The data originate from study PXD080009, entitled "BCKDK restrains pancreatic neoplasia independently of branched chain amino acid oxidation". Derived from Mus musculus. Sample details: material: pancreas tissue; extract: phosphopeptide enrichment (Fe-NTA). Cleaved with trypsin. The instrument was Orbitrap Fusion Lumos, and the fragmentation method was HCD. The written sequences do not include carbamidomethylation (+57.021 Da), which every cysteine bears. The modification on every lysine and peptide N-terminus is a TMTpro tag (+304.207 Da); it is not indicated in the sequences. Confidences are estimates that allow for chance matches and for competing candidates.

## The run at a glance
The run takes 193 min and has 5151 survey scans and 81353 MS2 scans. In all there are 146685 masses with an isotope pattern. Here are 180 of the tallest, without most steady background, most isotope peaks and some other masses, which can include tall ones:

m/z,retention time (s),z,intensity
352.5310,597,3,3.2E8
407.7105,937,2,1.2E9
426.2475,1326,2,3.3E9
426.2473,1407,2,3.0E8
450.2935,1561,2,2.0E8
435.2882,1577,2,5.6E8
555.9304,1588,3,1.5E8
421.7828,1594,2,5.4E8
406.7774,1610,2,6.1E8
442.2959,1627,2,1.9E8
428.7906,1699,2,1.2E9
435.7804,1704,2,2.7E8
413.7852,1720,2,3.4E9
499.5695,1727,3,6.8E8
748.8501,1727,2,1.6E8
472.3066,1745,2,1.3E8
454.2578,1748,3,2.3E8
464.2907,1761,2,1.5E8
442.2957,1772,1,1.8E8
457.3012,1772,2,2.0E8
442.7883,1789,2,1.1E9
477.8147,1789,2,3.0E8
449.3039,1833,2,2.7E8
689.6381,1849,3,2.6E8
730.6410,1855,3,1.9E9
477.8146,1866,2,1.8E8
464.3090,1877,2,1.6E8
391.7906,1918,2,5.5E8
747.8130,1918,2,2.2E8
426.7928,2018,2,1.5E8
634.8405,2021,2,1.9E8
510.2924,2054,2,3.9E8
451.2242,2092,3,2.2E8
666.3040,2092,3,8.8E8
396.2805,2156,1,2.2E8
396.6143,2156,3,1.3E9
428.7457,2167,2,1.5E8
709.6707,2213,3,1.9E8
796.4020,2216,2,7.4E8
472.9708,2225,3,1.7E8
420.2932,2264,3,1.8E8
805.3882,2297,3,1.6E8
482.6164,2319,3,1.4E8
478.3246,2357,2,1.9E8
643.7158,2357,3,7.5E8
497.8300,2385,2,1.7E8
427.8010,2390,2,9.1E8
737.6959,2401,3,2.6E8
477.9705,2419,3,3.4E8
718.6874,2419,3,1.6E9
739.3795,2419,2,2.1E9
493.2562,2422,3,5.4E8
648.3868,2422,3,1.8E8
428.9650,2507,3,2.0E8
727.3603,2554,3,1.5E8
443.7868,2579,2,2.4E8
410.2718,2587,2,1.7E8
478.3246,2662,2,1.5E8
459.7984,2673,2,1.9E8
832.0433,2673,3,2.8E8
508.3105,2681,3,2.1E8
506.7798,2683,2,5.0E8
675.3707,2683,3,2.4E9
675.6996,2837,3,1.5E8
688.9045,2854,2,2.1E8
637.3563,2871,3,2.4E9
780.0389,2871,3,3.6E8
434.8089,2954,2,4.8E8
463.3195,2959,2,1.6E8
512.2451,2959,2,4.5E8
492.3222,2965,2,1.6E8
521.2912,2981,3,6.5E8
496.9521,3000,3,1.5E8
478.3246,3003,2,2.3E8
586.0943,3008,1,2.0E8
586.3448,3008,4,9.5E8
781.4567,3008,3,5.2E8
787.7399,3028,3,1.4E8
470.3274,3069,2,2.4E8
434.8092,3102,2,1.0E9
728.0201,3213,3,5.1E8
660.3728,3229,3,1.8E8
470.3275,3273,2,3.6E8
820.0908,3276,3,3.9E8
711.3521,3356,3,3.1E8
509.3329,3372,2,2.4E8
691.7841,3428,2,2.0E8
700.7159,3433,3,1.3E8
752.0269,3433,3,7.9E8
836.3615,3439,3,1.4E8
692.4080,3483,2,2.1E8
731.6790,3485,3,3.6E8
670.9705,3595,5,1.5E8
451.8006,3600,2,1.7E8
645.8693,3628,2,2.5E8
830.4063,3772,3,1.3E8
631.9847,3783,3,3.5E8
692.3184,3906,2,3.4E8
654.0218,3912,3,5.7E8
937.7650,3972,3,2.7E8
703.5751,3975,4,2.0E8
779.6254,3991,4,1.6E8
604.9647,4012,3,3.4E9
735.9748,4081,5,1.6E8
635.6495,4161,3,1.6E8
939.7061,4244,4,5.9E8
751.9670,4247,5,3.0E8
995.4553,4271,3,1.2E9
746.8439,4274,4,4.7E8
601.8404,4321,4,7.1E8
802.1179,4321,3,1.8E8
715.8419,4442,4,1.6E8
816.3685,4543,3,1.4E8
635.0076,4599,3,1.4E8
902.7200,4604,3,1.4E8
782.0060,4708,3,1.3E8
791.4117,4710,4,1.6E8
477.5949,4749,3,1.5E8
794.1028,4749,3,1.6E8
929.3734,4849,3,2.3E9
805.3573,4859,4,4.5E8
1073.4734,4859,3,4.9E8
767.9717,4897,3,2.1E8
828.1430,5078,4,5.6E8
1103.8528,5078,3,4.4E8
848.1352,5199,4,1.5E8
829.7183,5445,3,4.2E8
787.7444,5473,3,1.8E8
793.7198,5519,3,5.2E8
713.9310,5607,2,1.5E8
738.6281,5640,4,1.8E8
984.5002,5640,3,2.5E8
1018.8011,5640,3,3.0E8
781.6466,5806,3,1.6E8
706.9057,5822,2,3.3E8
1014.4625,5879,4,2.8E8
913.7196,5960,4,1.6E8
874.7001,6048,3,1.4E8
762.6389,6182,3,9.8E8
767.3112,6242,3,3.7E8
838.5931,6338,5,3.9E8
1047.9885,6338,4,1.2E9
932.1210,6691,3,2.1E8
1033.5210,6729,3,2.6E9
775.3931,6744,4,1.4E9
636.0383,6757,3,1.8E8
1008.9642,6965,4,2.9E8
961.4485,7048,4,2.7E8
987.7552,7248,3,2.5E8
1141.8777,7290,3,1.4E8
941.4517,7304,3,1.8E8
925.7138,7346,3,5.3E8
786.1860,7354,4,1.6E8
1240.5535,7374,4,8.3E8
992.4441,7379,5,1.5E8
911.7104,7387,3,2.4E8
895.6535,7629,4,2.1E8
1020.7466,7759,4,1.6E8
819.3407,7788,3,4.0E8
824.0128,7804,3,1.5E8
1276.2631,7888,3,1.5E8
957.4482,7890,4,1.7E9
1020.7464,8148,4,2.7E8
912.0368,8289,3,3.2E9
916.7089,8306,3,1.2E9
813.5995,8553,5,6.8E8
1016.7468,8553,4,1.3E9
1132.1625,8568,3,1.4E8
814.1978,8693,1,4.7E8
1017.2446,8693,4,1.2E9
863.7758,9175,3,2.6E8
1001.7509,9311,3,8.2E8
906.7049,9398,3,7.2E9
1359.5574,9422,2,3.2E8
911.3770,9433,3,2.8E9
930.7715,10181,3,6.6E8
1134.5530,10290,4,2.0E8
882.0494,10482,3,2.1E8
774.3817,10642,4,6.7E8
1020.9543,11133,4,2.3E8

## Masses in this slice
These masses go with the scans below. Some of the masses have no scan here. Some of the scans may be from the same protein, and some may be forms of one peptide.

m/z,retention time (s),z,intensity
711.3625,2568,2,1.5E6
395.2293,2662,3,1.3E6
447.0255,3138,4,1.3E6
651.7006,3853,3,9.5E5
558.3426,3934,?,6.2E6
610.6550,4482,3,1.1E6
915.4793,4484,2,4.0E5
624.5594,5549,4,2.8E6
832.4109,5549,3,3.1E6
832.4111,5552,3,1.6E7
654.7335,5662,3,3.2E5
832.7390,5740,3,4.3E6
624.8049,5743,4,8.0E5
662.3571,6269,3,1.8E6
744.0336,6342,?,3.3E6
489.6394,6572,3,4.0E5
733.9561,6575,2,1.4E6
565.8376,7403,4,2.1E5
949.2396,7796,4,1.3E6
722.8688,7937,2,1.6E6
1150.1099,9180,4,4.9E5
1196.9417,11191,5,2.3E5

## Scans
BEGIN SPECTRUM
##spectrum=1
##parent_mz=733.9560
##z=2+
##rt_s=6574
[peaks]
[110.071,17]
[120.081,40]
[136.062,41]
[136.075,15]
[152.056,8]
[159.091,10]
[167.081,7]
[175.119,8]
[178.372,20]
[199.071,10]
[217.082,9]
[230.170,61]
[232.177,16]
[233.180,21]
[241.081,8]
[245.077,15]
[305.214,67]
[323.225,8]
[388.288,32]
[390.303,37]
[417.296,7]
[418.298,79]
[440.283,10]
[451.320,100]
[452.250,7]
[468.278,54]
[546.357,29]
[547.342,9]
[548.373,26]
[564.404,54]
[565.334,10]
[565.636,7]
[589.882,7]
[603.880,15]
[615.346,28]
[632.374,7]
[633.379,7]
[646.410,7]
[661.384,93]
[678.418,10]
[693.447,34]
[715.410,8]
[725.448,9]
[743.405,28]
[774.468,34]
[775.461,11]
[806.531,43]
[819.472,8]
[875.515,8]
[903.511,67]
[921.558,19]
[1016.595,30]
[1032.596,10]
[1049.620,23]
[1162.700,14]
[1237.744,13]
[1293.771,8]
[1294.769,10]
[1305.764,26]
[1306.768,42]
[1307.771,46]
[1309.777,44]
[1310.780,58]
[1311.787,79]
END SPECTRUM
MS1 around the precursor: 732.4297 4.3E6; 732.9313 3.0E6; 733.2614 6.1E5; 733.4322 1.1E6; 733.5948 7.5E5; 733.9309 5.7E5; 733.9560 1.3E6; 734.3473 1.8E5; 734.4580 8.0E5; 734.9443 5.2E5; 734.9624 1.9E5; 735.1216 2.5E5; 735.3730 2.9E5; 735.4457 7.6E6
Peak annotations:
y1 +K 451.320
y2 +L 564.404
y3 +E 693.447
y4 +L 806.531
y5 +D 921.558
y6 +Q 1049.620
b1 +L 418.298
b2 +Q 546.357
b3 +D 661.384
b4 +L 774.468
b5 +E 903.511
b6 +L 1016.595
y6-NH3 1032.596
a1 390.303
a5 875.515
p-NH3^2+ 725.448
tag ion 305.214
Leading candidate: LQDLELK (90%)
Protein: Vigilin (Hdlbp, Q8VDJ3) (or a close relative)

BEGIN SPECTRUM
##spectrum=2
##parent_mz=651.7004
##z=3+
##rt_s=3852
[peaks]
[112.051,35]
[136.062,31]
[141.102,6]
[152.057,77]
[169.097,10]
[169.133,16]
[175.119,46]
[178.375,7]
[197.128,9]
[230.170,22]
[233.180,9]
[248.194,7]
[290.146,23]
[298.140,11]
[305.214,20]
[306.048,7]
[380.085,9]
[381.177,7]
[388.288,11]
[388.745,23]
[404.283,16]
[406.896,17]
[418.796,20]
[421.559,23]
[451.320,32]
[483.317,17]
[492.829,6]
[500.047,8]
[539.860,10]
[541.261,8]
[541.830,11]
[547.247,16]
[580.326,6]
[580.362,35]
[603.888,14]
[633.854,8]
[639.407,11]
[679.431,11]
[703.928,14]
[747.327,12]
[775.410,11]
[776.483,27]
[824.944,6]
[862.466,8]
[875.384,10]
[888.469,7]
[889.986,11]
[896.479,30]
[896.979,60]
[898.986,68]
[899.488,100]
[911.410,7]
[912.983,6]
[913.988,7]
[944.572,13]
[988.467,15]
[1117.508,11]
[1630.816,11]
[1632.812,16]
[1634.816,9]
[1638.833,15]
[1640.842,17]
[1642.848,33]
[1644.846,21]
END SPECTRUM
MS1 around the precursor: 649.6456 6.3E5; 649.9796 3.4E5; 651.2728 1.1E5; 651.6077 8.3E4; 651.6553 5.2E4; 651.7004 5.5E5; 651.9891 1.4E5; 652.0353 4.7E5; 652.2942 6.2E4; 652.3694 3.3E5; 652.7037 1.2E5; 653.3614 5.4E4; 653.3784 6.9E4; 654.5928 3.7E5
Peak annotations:
y1 +R 175.119
y2 +D 290.146
y4 +QE 547.247
y6 +AE 747.327
y7 +Q 875.384
y8 +L 988.467
y9 +E 1117.508
y10^2+ +K 775.410
b1 +V 404.283
b2^2+ +K 418.796
b3^2+ +E 483.317
b4^2+ +L 539.860
b5^2+ +Q 603.888
b6^2+ +A 639.407
b7^2+ +E 703.928
b10^2+ +QED 889.986
tag ion 305.214
Leading candidate: VKELQAEQEDR (99%)
Protein: Vigilin (Hdlbp, Q8VDJ3)

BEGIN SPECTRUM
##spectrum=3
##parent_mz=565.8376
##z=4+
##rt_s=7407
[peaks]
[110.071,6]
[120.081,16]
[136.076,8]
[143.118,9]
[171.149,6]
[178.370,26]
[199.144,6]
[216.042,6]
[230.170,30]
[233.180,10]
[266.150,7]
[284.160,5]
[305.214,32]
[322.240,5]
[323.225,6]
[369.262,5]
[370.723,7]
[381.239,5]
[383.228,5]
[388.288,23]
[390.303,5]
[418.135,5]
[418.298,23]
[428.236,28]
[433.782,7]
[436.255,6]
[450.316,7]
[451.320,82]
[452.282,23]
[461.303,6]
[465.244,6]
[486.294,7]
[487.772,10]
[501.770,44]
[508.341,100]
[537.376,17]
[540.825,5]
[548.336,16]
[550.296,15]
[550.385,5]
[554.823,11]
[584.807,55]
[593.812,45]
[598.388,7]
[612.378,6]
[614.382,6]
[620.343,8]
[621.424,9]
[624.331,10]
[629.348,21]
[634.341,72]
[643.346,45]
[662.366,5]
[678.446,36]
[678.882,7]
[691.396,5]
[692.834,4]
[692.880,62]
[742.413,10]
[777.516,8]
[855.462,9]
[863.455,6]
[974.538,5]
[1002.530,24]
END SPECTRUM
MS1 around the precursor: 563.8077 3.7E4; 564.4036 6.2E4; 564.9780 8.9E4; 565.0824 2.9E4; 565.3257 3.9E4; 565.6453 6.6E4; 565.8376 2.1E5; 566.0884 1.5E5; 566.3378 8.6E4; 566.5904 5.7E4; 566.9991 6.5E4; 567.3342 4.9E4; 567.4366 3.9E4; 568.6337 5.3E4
Peak annotations:
y1 +K 451.320
y2 +G 508.341
y3 +L 621.424
y4 +G 678.446
y5 +V 777.516
b3 +GLH 612.378
b4^2+ +Q 370.723
b5 +D 855.462
b5^2+ 428.236
b6 +F 1002.530
b6^2+ 501.770
b7^2+ +P 550.296
b8^2+ +S 593.812
b9^2+ +V 643.346
b10^2+ +V 692.880
b11^2+ +V 742.413
b8-H2O^2+ 584.807
b9-H2O^2+ 634.341
a6 974.538
int. VV-CO 171.149
int. VV 199.144
int. PSV-H2O 266.150
int. PSV 284.160
int. PSVV 383.228
immonium H 110.071
immonium F 120.081
tag ion 305.214
Leading candidate: GLHQDFPSVVVVGLGK (98%)
Protein: Cytosol aminopeptidase (Lap3, Q9CPY7)

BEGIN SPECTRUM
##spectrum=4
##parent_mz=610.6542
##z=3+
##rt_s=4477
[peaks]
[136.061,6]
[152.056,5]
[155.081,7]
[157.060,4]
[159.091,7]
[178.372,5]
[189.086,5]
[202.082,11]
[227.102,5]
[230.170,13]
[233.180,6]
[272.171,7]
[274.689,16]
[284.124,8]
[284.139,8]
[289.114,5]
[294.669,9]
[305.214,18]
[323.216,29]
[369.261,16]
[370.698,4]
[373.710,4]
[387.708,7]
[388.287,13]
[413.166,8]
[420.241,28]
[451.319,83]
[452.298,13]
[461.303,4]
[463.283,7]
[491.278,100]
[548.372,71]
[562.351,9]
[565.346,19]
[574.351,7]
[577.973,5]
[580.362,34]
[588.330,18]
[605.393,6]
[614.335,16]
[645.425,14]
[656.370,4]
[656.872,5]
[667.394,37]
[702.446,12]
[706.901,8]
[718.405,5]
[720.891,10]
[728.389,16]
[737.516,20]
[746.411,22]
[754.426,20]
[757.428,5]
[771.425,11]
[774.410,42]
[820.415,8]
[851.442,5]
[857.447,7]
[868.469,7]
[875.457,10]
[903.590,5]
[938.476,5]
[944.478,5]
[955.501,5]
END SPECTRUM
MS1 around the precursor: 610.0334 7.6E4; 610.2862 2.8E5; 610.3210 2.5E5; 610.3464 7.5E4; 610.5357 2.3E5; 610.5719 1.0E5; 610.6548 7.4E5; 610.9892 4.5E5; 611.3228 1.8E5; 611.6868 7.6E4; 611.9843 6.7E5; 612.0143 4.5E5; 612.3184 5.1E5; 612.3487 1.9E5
Peak annotations:
y1 +K 451.319
y2 +E 580.362
y3 +S 667.394
y4 +S 754.426
y5 +N 868.469
y6 +S 955.501
b1 +D 420.241
b2 +A 491.278
b3 +P 588.330
b4 +W 774.410
b5 +T 875.457
y2-H2O 562.351
y5-NH3 851.442
y6-NH3 938.476
b5-H2O 857.447
b6-H2O 944.478
a2 463.283
a4 746.411
int. TS 189.086
int. SN 202.082
int. PW 284.139
int. SNS 289.114
immonium W 159.091
tag ion 305.214
Leading candidate: DAPWTSNSSEK (99%)
Protein: Vigilin (Hdlbp, Q8VDJ3)

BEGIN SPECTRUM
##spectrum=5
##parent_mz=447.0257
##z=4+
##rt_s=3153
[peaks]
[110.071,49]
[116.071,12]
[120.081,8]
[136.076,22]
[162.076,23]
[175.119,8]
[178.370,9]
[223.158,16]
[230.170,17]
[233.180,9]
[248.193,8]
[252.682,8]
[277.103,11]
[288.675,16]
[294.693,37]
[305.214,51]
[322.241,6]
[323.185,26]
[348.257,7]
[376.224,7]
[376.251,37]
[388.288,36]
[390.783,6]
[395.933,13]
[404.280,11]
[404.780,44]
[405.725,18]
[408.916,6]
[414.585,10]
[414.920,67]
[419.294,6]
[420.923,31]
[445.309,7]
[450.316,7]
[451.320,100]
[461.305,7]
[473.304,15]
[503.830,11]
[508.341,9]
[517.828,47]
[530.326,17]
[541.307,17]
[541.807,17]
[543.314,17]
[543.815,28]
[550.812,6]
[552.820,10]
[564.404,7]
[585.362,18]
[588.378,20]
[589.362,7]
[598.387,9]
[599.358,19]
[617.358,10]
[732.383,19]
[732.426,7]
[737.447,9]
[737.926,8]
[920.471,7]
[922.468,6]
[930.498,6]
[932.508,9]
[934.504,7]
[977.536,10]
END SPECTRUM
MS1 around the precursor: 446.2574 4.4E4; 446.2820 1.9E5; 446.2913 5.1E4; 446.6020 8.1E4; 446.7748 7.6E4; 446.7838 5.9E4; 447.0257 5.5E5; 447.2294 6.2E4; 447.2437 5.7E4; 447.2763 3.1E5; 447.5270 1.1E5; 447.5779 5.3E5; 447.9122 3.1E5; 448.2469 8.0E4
Peak annotations:
y1 +K 451.320
y2 +H 588.378
y2^2+ 294.693
y3^2+ +Y 376.224
y5 +PE 977.536
b1 +A 376.251
b2^2+ +K 404.780
b4^2+ +PE 517.828
b5^2+ +Y 599.358
a1 348.257
immonium H 110.071
immonium Y 136.076
tag ion 305.214
Leading candidate: AKPEYHK (99%)
Protein: Vigilin (Hdlbp, Q8VDJ3)

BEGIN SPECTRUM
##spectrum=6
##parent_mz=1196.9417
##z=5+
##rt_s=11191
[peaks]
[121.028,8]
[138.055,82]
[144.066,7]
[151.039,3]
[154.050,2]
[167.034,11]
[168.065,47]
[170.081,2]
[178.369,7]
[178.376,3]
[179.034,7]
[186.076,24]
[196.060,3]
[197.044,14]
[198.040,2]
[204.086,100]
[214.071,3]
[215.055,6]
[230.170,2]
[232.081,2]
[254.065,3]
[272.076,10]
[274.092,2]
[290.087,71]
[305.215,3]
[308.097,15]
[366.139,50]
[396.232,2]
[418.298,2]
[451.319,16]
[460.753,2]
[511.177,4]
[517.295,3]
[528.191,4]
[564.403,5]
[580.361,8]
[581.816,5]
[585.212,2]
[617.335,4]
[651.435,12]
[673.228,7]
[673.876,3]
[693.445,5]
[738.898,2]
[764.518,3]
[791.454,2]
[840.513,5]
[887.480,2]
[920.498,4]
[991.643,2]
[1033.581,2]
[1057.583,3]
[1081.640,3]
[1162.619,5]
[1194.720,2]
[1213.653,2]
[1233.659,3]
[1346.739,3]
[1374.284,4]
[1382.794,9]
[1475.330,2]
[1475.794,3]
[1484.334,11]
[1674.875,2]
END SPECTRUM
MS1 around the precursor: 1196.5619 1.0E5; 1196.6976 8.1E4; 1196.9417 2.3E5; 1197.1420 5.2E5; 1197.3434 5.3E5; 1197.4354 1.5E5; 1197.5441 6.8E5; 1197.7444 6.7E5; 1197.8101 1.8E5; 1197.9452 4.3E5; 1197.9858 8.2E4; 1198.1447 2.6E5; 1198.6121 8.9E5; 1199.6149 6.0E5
Peak annotations:
y1 +K 451.319
y2 +L 564.403
y3 +S 651.435
y4 +L 764.518
y6 +LN 991.643
b1 +I 418.298
b6 791.454
b7 +E 920.498
b8 +L 1033.581
b9 +E 1162.619
b10 +A 1233.659
b11 +L 1346.739
b12 +E 1475.794
b14 +AQ 1674.875
HexNAc fragment 138.055
HexNAc fragment 144.066
HexNAc-2H2O 168.065
HexNAc-H2O 186.076
HexNAc 204.086
NeuGc-H2O 290.087
NeuGc 308.097
HexHexNAc 366.139
Hex2HexNAc 528.191
Y2^3+ 1057.583
Y0^2+ 1382.794
Y1^2+ 1484.334
tag ion 305.215
Leading candidate: ISASGAELEALEAQVLN(HexNAc5Hex6NeuGc4)LSLK (90%)
Protein: Inter alpha-trypsin inhibitor, heavy chain 4 (Itih4, A6X935)

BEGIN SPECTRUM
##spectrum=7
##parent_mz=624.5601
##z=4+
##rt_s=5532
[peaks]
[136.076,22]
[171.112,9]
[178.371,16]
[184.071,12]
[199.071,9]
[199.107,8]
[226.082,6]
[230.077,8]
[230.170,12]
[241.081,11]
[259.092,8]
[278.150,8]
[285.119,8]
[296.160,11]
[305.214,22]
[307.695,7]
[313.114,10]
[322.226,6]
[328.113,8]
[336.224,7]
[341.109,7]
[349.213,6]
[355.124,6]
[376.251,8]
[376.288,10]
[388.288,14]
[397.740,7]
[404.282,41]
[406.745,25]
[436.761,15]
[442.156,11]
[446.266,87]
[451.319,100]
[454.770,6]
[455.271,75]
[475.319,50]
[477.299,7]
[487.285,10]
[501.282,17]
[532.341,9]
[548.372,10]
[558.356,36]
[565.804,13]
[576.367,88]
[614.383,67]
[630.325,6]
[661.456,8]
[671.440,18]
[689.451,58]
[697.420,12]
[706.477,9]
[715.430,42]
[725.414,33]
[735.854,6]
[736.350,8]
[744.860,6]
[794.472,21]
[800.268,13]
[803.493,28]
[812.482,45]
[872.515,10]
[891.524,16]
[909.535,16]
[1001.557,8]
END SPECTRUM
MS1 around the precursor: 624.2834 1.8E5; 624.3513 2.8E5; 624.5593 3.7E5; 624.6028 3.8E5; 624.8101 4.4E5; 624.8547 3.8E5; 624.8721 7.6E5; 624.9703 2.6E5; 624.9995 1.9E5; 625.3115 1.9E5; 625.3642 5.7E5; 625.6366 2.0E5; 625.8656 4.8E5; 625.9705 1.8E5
Peak annotations:
y1 +K 451.319
y2 +Y 614.383
y2^2+ 307.695
y3 +T 715.430
y4 +P 812.482
y4^2+ 406.745
y5 +P 909.535
y5^2+ 455.271
b1 +V 404.282
b2 +A 475.319
b3 +T 576.367
b4 +L 689.451
b5 +N 803.493
y3-H2O 697.420
y3-H2O^2+ 349.213
y4-H2O 794.472
y4-H2O^2+ 397.740
y5-H2O 891.524
y5-H2O^2+ 446.266
b3-H2O 558.356
b4-H2O 671.440
b6-H3PO4 872.515
b7-H3PO4 1001.557
a1 376.288
a3 548.372
a4 661.456
int. PT-CO 171.112
int. PT 199.107
int. ND 230.077
int. EE-H2O 241.081
int. EE 259.092
int. PPT-H2O 278.150
int. PPT 296.160
immonium Y 136.076
tag ion 305.214
Leading candidate: VATLNS(ph)EEENDPPTYK (99%)
Protein: Vigilin (Hdlbp, Q8VDJ3)

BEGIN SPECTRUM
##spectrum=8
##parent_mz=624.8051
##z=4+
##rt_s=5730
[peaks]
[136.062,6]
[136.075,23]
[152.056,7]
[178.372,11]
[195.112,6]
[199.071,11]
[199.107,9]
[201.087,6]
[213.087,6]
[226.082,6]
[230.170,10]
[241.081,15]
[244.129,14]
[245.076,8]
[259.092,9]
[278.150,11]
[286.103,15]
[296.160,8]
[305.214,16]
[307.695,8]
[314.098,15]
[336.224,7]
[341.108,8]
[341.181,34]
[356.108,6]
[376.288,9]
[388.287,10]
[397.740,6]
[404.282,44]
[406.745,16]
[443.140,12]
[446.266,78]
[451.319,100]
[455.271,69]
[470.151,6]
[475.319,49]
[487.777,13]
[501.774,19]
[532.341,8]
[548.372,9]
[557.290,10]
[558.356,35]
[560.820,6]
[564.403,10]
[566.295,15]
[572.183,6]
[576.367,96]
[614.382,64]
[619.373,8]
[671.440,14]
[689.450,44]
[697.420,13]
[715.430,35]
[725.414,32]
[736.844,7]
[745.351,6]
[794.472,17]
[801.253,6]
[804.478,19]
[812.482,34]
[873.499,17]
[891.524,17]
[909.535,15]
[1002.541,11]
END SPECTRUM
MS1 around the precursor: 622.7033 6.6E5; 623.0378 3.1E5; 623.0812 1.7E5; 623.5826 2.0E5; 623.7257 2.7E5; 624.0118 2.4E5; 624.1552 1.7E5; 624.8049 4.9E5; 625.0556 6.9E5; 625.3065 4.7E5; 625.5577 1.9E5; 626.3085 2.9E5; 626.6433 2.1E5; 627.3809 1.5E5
Relative to scan 7, the neutral mass is about 0.98 Da heavier. Shared peaks include scan 7's y1, y2, y2^2+, y3, y4, y4^2+, y5 and y5^2+. Shifted by that mass: that scan's b5 to 804.478.
Peak annotations:
y1 +K 451.319
y2 +Y 614.382
y2^2+ 307.695
y3 +T 715.430
y4 +P 812.482
y4^2+ 406.745
y5 +P 909.535
y5^2+ 455.271
b1 +V 404.282
b2 +A 475.319
b3 +T 576.367
b4 +L 689.450
b5 +N(deam) 804.478
y3-H2O 697.420
y4-H2O 794.472
y4-H2O^2+ 397.740
y5-H2O 891.524
y5-H2O^2+ 446.266
b3-H2O 558.356
b4-H2O 671.440
b6-H3PO4 873.499
b7-H3PO4 1002.541
a1 376.288
a3 548.372
int. PP 195.112
int. PT 199.107
int. DP 213.087
int. EE-H2O 241.081
int. EE 259.092
int. PPT-H2O 278.150
int. PPT 296.160
immonium Y 136.075
tag ion 305.214
Leading candidate: VATLN(deam)S(ph)EEENDPPTYK (90%)
Protein: Vigilin (Hdlbp, Q8VDJ3)

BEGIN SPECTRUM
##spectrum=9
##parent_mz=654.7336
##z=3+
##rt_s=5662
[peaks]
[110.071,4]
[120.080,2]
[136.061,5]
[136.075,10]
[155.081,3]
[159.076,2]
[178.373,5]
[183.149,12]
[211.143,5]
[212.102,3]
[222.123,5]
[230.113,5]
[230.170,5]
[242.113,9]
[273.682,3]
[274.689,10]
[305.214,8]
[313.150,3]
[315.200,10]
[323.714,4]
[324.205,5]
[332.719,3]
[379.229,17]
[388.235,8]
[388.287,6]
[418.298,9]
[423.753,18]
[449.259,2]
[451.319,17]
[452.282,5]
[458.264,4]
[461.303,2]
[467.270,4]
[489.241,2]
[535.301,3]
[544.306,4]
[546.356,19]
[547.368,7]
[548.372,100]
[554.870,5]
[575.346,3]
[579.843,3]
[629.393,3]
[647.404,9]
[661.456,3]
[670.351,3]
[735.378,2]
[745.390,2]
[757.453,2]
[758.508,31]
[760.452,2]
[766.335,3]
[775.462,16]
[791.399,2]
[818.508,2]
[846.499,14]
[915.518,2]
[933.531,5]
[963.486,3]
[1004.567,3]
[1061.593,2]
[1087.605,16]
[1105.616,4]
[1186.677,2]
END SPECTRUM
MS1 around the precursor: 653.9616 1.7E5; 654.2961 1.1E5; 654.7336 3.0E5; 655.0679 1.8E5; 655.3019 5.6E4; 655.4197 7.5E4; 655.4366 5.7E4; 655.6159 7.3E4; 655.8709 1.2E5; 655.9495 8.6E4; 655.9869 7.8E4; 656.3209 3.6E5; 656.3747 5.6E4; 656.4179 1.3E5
Peak annotations:
y1 +K 451.319
y2 +P 548.372
y2^2+ 274.689
y3 +I 661.456
y4 +P 758.508
b1 +L 418.298
b2 +Q 546.356
b3 +T 647.404
b4 +Q 775.462
b5 +A 846.499
b6 +S 933.531
b7 +A 1004.567
b8 +T 1105.616
b3-H2O 629.393
b4-H2O 757.453
b6-H2O 915.518
b8-H2O 1087.605
b9-H2O 1186.677
a5 818.508
int. AS 159.076
int. PI-CO 183.149
int. PI 211.143
int. QT-H2O 212.102
int. QT 230.113
tag ion 305.214
Leading candidate: LQTQASATVPIPK (99%)
Protein: Vigilin (Hdlbp, Q8VDJ3)

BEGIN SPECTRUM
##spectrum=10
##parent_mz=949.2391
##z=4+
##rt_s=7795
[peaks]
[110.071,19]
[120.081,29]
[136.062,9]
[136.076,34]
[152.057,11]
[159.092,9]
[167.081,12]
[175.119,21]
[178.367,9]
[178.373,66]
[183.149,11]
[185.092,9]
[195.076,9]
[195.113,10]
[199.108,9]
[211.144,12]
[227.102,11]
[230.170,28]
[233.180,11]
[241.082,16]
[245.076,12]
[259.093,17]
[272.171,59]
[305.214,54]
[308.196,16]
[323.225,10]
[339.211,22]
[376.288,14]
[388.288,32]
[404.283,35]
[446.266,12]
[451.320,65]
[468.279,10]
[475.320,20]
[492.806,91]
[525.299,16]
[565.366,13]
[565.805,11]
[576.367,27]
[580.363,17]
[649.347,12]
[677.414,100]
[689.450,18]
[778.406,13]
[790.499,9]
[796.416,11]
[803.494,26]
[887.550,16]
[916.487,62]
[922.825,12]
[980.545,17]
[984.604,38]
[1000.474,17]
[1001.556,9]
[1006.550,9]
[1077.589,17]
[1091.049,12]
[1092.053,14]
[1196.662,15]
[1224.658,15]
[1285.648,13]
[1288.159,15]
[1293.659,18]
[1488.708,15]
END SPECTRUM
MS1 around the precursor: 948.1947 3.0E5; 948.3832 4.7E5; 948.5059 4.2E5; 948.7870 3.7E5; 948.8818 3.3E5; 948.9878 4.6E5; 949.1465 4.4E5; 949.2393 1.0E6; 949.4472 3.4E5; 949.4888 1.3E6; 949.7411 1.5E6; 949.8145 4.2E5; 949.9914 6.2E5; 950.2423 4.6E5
Compared with scan 7, this peptide measures about 1298.72 Da heavier. The peaks in common include scan 7's b1, b2, b3, b4, b5 and y1.
Peak annotations:
y1 +K 451.320
y2 +E 580.363
y3 +P 677.414
y3^2+ 339.211
y4 +L 790.499
y5 +P 887.550
y6 +P 984.604
y6^2+ 492.806
b1 +V 404.283
b2 +A 475.320
b3 +T 576.367
b4 +L 689.450
b5 +N 803.494
b7-H3PO4 1001.556
b11-H3PO4 1488.708
a1 376.288
int. PL-CO 183.149
int. PP 195.113
int. PT 199.108
int. PL 211.144
int. PE 227.102
int. EE-H2O 241.082
int. EE 259.093
int. PPL 308.196
int. PPTYKD 1006.550
immonium F 120.081
immonium Y 136.076
tag ion 305.214
Leading candidate: VATLNS(ph)EEENDPPTYKDAFPPLPEK (98%)
Protein: Vigilin (Hdlbp, Q8VDJ3)

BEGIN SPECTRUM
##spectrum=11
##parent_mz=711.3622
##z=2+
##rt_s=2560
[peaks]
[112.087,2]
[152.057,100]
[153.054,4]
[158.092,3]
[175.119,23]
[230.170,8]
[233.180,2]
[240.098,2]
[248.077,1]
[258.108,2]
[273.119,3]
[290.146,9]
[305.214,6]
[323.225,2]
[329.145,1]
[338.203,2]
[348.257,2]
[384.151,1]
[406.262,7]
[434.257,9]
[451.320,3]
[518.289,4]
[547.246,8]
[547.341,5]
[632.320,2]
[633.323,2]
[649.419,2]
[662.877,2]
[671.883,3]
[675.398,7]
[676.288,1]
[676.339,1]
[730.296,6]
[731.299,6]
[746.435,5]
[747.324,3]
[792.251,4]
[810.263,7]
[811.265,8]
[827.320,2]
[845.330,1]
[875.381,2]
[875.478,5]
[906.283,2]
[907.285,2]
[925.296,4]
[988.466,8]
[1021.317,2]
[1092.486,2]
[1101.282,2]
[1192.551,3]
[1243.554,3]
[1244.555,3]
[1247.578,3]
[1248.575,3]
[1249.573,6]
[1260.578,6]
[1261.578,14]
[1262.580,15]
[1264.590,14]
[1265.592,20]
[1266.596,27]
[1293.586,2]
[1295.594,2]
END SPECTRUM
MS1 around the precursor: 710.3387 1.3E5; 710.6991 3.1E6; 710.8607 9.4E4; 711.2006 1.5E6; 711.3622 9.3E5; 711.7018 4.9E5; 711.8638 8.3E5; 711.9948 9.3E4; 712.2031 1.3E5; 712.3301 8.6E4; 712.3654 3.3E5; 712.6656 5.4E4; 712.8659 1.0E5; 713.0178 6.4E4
Relative to scan 2, the neutral mass is about 531.37 Da lighter. The peaks in common include that scan's y1, y2, y4, y6, y7 and y8.
Peak annotations:
y1 +R 175.119
y2 +D 290.146
y4 +QE 547.246
y5 +E 676.288
y6 +A 747.324
y7 +Q 875.381
y8 +L 988.466
b1 +E 434.257
b2 +L 547.341
b3 +Q 675.398
b4 +A 746.435
b5 +E 875.478
y1-NH3 158.092
y2-NH3 273.119
y6-NH3 730.296
a1 406.262
int. QAE 329.145
immonium R-NH3 112.087
tag ion 305.214
Leading candidate: ELQAEQEDR (99%)
Protein: Vigilin (Hdlbp, Q8VDJ3)

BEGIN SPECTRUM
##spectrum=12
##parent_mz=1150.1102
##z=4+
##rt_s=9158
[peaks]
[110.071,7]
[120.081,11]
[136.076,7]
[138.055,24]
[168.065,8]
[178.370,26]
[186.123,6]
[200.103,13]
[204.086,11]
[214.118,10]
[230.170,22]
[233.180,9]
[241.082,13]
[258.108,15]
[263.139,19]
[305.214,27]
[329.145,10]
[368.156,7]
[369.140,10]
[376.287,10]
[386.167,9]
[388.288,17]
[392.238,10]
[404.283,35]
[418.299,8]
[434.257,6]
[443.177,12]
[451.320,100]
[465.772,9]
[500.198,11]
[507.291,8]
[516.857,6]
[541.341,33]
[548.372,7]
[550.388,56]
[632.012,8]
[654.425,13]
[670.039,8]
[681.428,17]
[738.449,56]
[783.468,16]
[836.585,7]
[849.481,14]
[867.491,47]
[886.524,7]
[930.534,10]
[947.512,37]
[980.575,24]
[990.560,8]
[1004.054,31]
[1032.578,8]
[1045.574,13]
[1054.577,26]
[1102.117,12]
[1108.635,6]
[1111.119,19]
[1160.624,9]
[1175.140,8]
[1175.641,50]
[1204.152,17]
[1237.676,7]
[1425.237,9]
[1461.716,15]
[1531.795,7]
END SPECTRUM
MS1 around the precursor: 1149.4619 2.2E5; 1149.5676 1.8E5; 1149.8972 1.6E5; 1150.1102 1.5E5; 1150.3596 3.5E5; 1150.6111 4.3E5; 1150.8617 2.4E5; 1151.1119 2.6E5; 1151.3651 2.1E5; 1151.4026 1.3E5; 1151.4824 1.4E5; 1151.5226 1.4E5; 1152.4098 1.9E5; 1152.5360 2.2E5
Peak annotations:
y1 +K 451.320
y2 +V 550.388
y3 +M 681.428
y4 +G 738.449
y5 +E 867.491
y6 +I 980.575
y7 +Q 1108.635
y8 +E 1237.676
b1 +V 404.283
b2 +H 541.341
b3 +I 654.425
b4 +E 783.468
b4^2+ 392.238
b5 +F 930.534
b5^2+ 465.772
b7 +TE 1160.624
b10 +GED 1461.716
b11^2+ +K 947.512
b11^3+ 632.012
b12^2+ +I 1004.054
b13^2+ +T 1054.577
b14^2+ +L 1111.119
b15^2+ +E 1175.641
b16^2+ +G 1204.152
b20^2+ 1425.237
b22^2+ +VN 1531.795
y5-H2O 849.481
b6-H2O^2+ 507.291
b13-H2O^2+ 1045.574
b14-H2O^2+ 1102.117
a1 376.287
int. VN-CO 186.123
int. AQ 200.103
int. VN 214.118
int. QE 258.108
int. DVN 329.145
int. QEQ-H2O 368.156
int. QEQ 386.167
int. PTED 443.177
immonium H 110.071
immonium F 120.081
tag ion 305.214
Leading candidate: VHIEFTEGEDKITLEGPTEDVNVAQEQIEGMVK (99%)
Protein: Vigilin (Hdlbp, Q8VDJ3)

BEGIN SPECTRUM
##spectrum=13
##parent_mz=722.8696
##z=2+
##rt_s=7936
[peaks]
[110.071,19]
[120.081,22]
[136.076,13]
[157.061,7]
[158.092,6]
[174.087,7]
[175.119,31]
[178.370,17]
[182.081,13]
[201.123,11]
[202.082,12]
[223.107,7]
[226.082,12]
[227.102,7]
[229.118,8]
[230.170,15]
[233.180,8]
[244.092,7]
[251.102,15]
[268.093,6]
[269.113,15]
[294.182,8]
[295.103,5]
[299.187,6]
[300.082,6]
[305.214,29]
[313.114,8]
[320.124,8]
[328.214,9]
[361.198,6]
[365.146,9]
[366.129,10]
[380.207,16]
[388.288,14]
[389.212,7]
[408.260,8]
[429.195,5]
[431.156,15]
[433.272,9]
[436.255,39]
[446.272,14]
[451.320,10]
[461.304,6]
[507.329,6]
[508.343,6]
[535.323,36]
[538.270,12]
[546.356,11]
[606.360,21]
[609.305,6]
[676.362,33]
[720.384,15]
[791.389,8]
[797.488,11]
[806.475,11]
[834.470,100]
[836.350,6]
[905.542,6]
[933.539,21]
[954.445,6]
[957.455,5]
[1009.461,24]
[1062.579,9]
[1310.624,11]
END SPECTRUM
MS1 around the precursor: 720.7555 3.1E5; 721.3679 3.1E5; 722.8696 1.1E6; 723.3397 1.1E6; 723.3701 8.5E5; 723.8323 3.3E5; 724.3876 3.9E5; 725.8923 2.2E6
Peak annotations:
y1 +Y 182.081
y2 +S 269.113
b1 +M 436.255
b2 +V 535.323
b3 +A 606.360
b5 +DL 834.470
b6 +V 933.539
b7 +E 1062.579
y2-H2O 251.102
y3-H2O 365.146
y3-NH3 366.129
a1 408.260
a2 507.329
a5 806.475
a6 905.542
immonium Y 136.076
tag ion 305.214
Leading candidate: MVADLVENSY (99%)
Protein: Vigilin (Hdlbp, Q8VDJ3)

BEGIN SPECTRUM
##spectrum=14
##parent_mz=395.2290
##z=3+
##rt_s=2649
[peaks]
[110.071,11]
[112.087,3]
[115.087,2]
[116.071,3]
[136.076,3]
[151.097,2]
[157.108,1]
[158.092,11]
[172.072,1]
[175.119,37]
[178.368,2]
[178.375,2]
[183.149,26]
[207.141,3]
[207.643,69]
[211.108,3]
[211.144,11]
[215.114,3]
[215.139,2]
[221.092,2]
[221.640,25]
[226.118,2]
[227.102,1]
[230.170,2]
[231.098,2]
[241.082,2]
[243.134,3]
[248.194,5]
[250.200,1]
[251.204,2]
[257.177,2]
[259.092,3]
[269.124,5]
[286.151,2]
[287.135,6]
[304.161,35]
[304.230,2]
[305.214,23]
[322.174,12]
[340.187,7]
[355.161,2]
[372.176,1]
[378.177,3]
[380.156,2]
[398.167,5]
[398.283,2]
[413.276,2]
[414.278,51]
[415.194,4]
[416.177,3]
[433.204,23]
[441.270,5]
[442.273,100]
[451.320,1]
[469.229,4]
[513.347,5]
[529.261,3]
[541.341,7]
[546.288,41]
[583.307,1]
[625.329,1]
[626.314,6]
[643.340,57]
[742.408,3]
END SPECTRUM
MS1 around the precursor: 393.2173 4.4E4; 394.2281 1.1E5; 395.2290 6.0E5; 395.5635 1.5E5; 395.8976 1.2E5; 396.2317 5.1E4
Peak annotations:
y1 +R 175.119
y2 +E 304.161
y3 +E 433.204
y4 +L 546.288
y5 +P 643.340
y5^2+ 322.174
y6 +V 742.408
b1 +H 442.273
b1^2+ 221.640
b2 +V 541.341
y1-H2O 157.108
y1-NH3 158.092
y2-H2O 286.151
y2-NH3 287.135
y3-H2O 415.194
y3-NH3 416.177
y4-NH3 529.261
y5-H2O 625.329
y5-NH3 626.314
a1 414.278
a2 513.347
int. PL-CO 183.149
int. PL 211.144
int. LE-CO 215.139
int. EE-CO 231.098
int. EE-H2O 241.082
int. LE 243.134
int. EE 259.092
int. PLE 340.187
int. LEE 372.176
int. PLEE 469.229
immonium H 110.071
immonium R-NH3 112.087
tag ion 305.214
Leading candidate: HVPLEER (99%)
Protein: Vigilin (Hdlbp, Q8VDJ3)

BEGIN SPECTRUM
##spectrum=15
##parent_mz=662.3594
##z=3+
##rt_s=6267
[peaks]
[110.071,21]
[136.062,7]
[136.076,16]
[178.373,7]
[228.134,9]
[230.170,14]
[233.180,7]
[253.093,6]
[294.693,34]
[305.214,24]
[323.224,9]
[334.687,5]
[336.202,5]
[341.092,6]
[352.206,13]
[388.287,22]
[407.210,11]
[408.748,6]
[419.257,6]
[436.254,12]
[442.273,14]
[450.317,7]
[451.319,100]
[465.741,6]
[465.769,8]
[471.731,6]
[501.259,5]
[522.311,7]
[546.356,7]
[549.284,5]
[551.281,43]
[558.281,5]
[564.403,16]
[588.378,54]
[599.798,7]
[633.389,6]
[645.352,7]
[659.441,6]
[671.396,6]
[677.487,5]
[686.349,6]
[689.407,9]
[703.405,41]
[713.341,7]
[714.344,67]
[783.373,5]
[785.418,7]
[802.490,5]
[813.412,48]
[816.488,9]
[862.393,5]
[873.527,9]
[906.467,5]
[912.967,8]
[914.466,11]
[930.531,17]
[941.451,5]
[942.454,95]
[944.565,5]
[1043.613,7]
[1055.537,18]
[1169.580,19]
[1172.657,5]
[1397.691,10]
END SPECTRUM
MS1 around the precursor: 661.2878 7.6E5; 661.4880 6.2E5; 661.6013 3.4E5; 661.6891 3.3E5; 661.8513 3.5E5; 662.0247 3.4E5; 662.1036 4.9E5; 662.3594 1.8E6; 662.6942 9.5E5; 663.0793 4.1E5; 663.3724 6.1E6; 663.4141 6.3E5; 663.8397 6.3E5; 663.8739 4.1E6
Peak annotations:
y1 +K 451.319
y2 +H 588.378
y2^2+ 294.693
y3 +D 703.405
y3^2+ 352.206
y4 +I 816.488
y4^2+ 408.748
y5 +N 930.531
y5^2+ 465.769
y6 +I 1043.613
y6^2+ 522.311
y7 +E 1172.657
b1 +M 436.254
b2 +D 551.281
b3 +Y 714.344
b4 +V 813.412
b5 +E 942.454
b6 +I 1055.537
b7 +N 1169.580
b9 +ID 1397.691
a3 686.349
a4 785.418
a5 914.466
int. IN 228.134
int. DH 253.093
immonium H 110.071
immonium Y 136.076
tag ion 305.214
Leading candidate: MDYVEINIDHK (99%)
Protein: Vigilin (Hdlbp, Q8VDJ3)

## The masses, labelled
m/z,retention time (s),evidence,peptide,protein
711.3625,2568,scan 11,ELQAEQEDR,Hdlbp
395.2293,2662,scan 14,HVPLEER,Hdlbp
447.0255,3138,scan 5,AKPEYHK,Hdlbp
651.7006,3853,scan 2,VKELQAEQEDR,Hdlbp
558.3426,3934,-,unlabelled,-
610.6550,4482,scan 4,DAPWTSNSSEK,Hdlbp
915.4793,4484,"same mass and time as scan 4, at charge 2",DAPWTSNSSEK,Hdlbp
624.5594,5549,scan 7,VATLNS(ph)EEENDPPTYK,Hdlbp
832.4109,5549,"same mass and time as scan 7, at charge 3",VATLNS(ph)EEENDPPTYK,Hdlbp
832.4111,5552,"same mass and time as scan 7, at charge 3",VATLNS(ph)EEENDPPTYK,Hdlbp
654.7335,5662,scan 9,LQTQASATVPIPK,Hdlbp
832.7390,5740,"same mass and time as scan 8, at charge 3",VATLN(deam)S(ph)EEENDPPTYK,Hdlbp
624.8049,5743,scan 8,VATLN(deam)S(ph)EEENDPPTYK,Hdlbp
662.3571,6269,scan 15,MDYVEINIDHK,Hdlbp
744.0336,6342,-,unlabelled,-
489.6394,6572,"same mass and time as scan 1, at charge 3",LQDLELK,Hdlbp (or a close relative)
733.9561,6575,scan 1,LQDLELK,Hdlbp (or a close relative)
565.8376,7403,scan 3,GLHQDFPSVVVVGLGK,Lap3
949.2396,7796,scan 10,VATLNS(ph)EEENDPPTYKDAFPPLPEK,Hdlbp
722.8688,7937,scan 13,MVADLVENSY,Hdlbp
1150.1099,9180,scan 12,VHIEFTEGEDKITLEGPTEDVNVAQEQIEGMVK,Hdlbp
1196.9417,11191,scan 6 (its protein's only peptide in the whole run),ISASGAELEALEAQVLN(HexNAc5Hex6NeuGc4)LSLK,Itih4 (rests on one peptide)

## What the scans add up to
- Scans 1, 2, 4, 5, 7, 8, 9, 10, 11, 12, 13, 14 and 15: 12 peptides of Vigilin (Hdlbp, Q8VDJ3). These scans cover residues 26-50, 81-87, 147-159, 173-179, 397-429, 435-445, 573-582, 734-740, 1038-1048 and 1230-1240 of its 1268 residues. 1 of the peptides could also come from a close relative.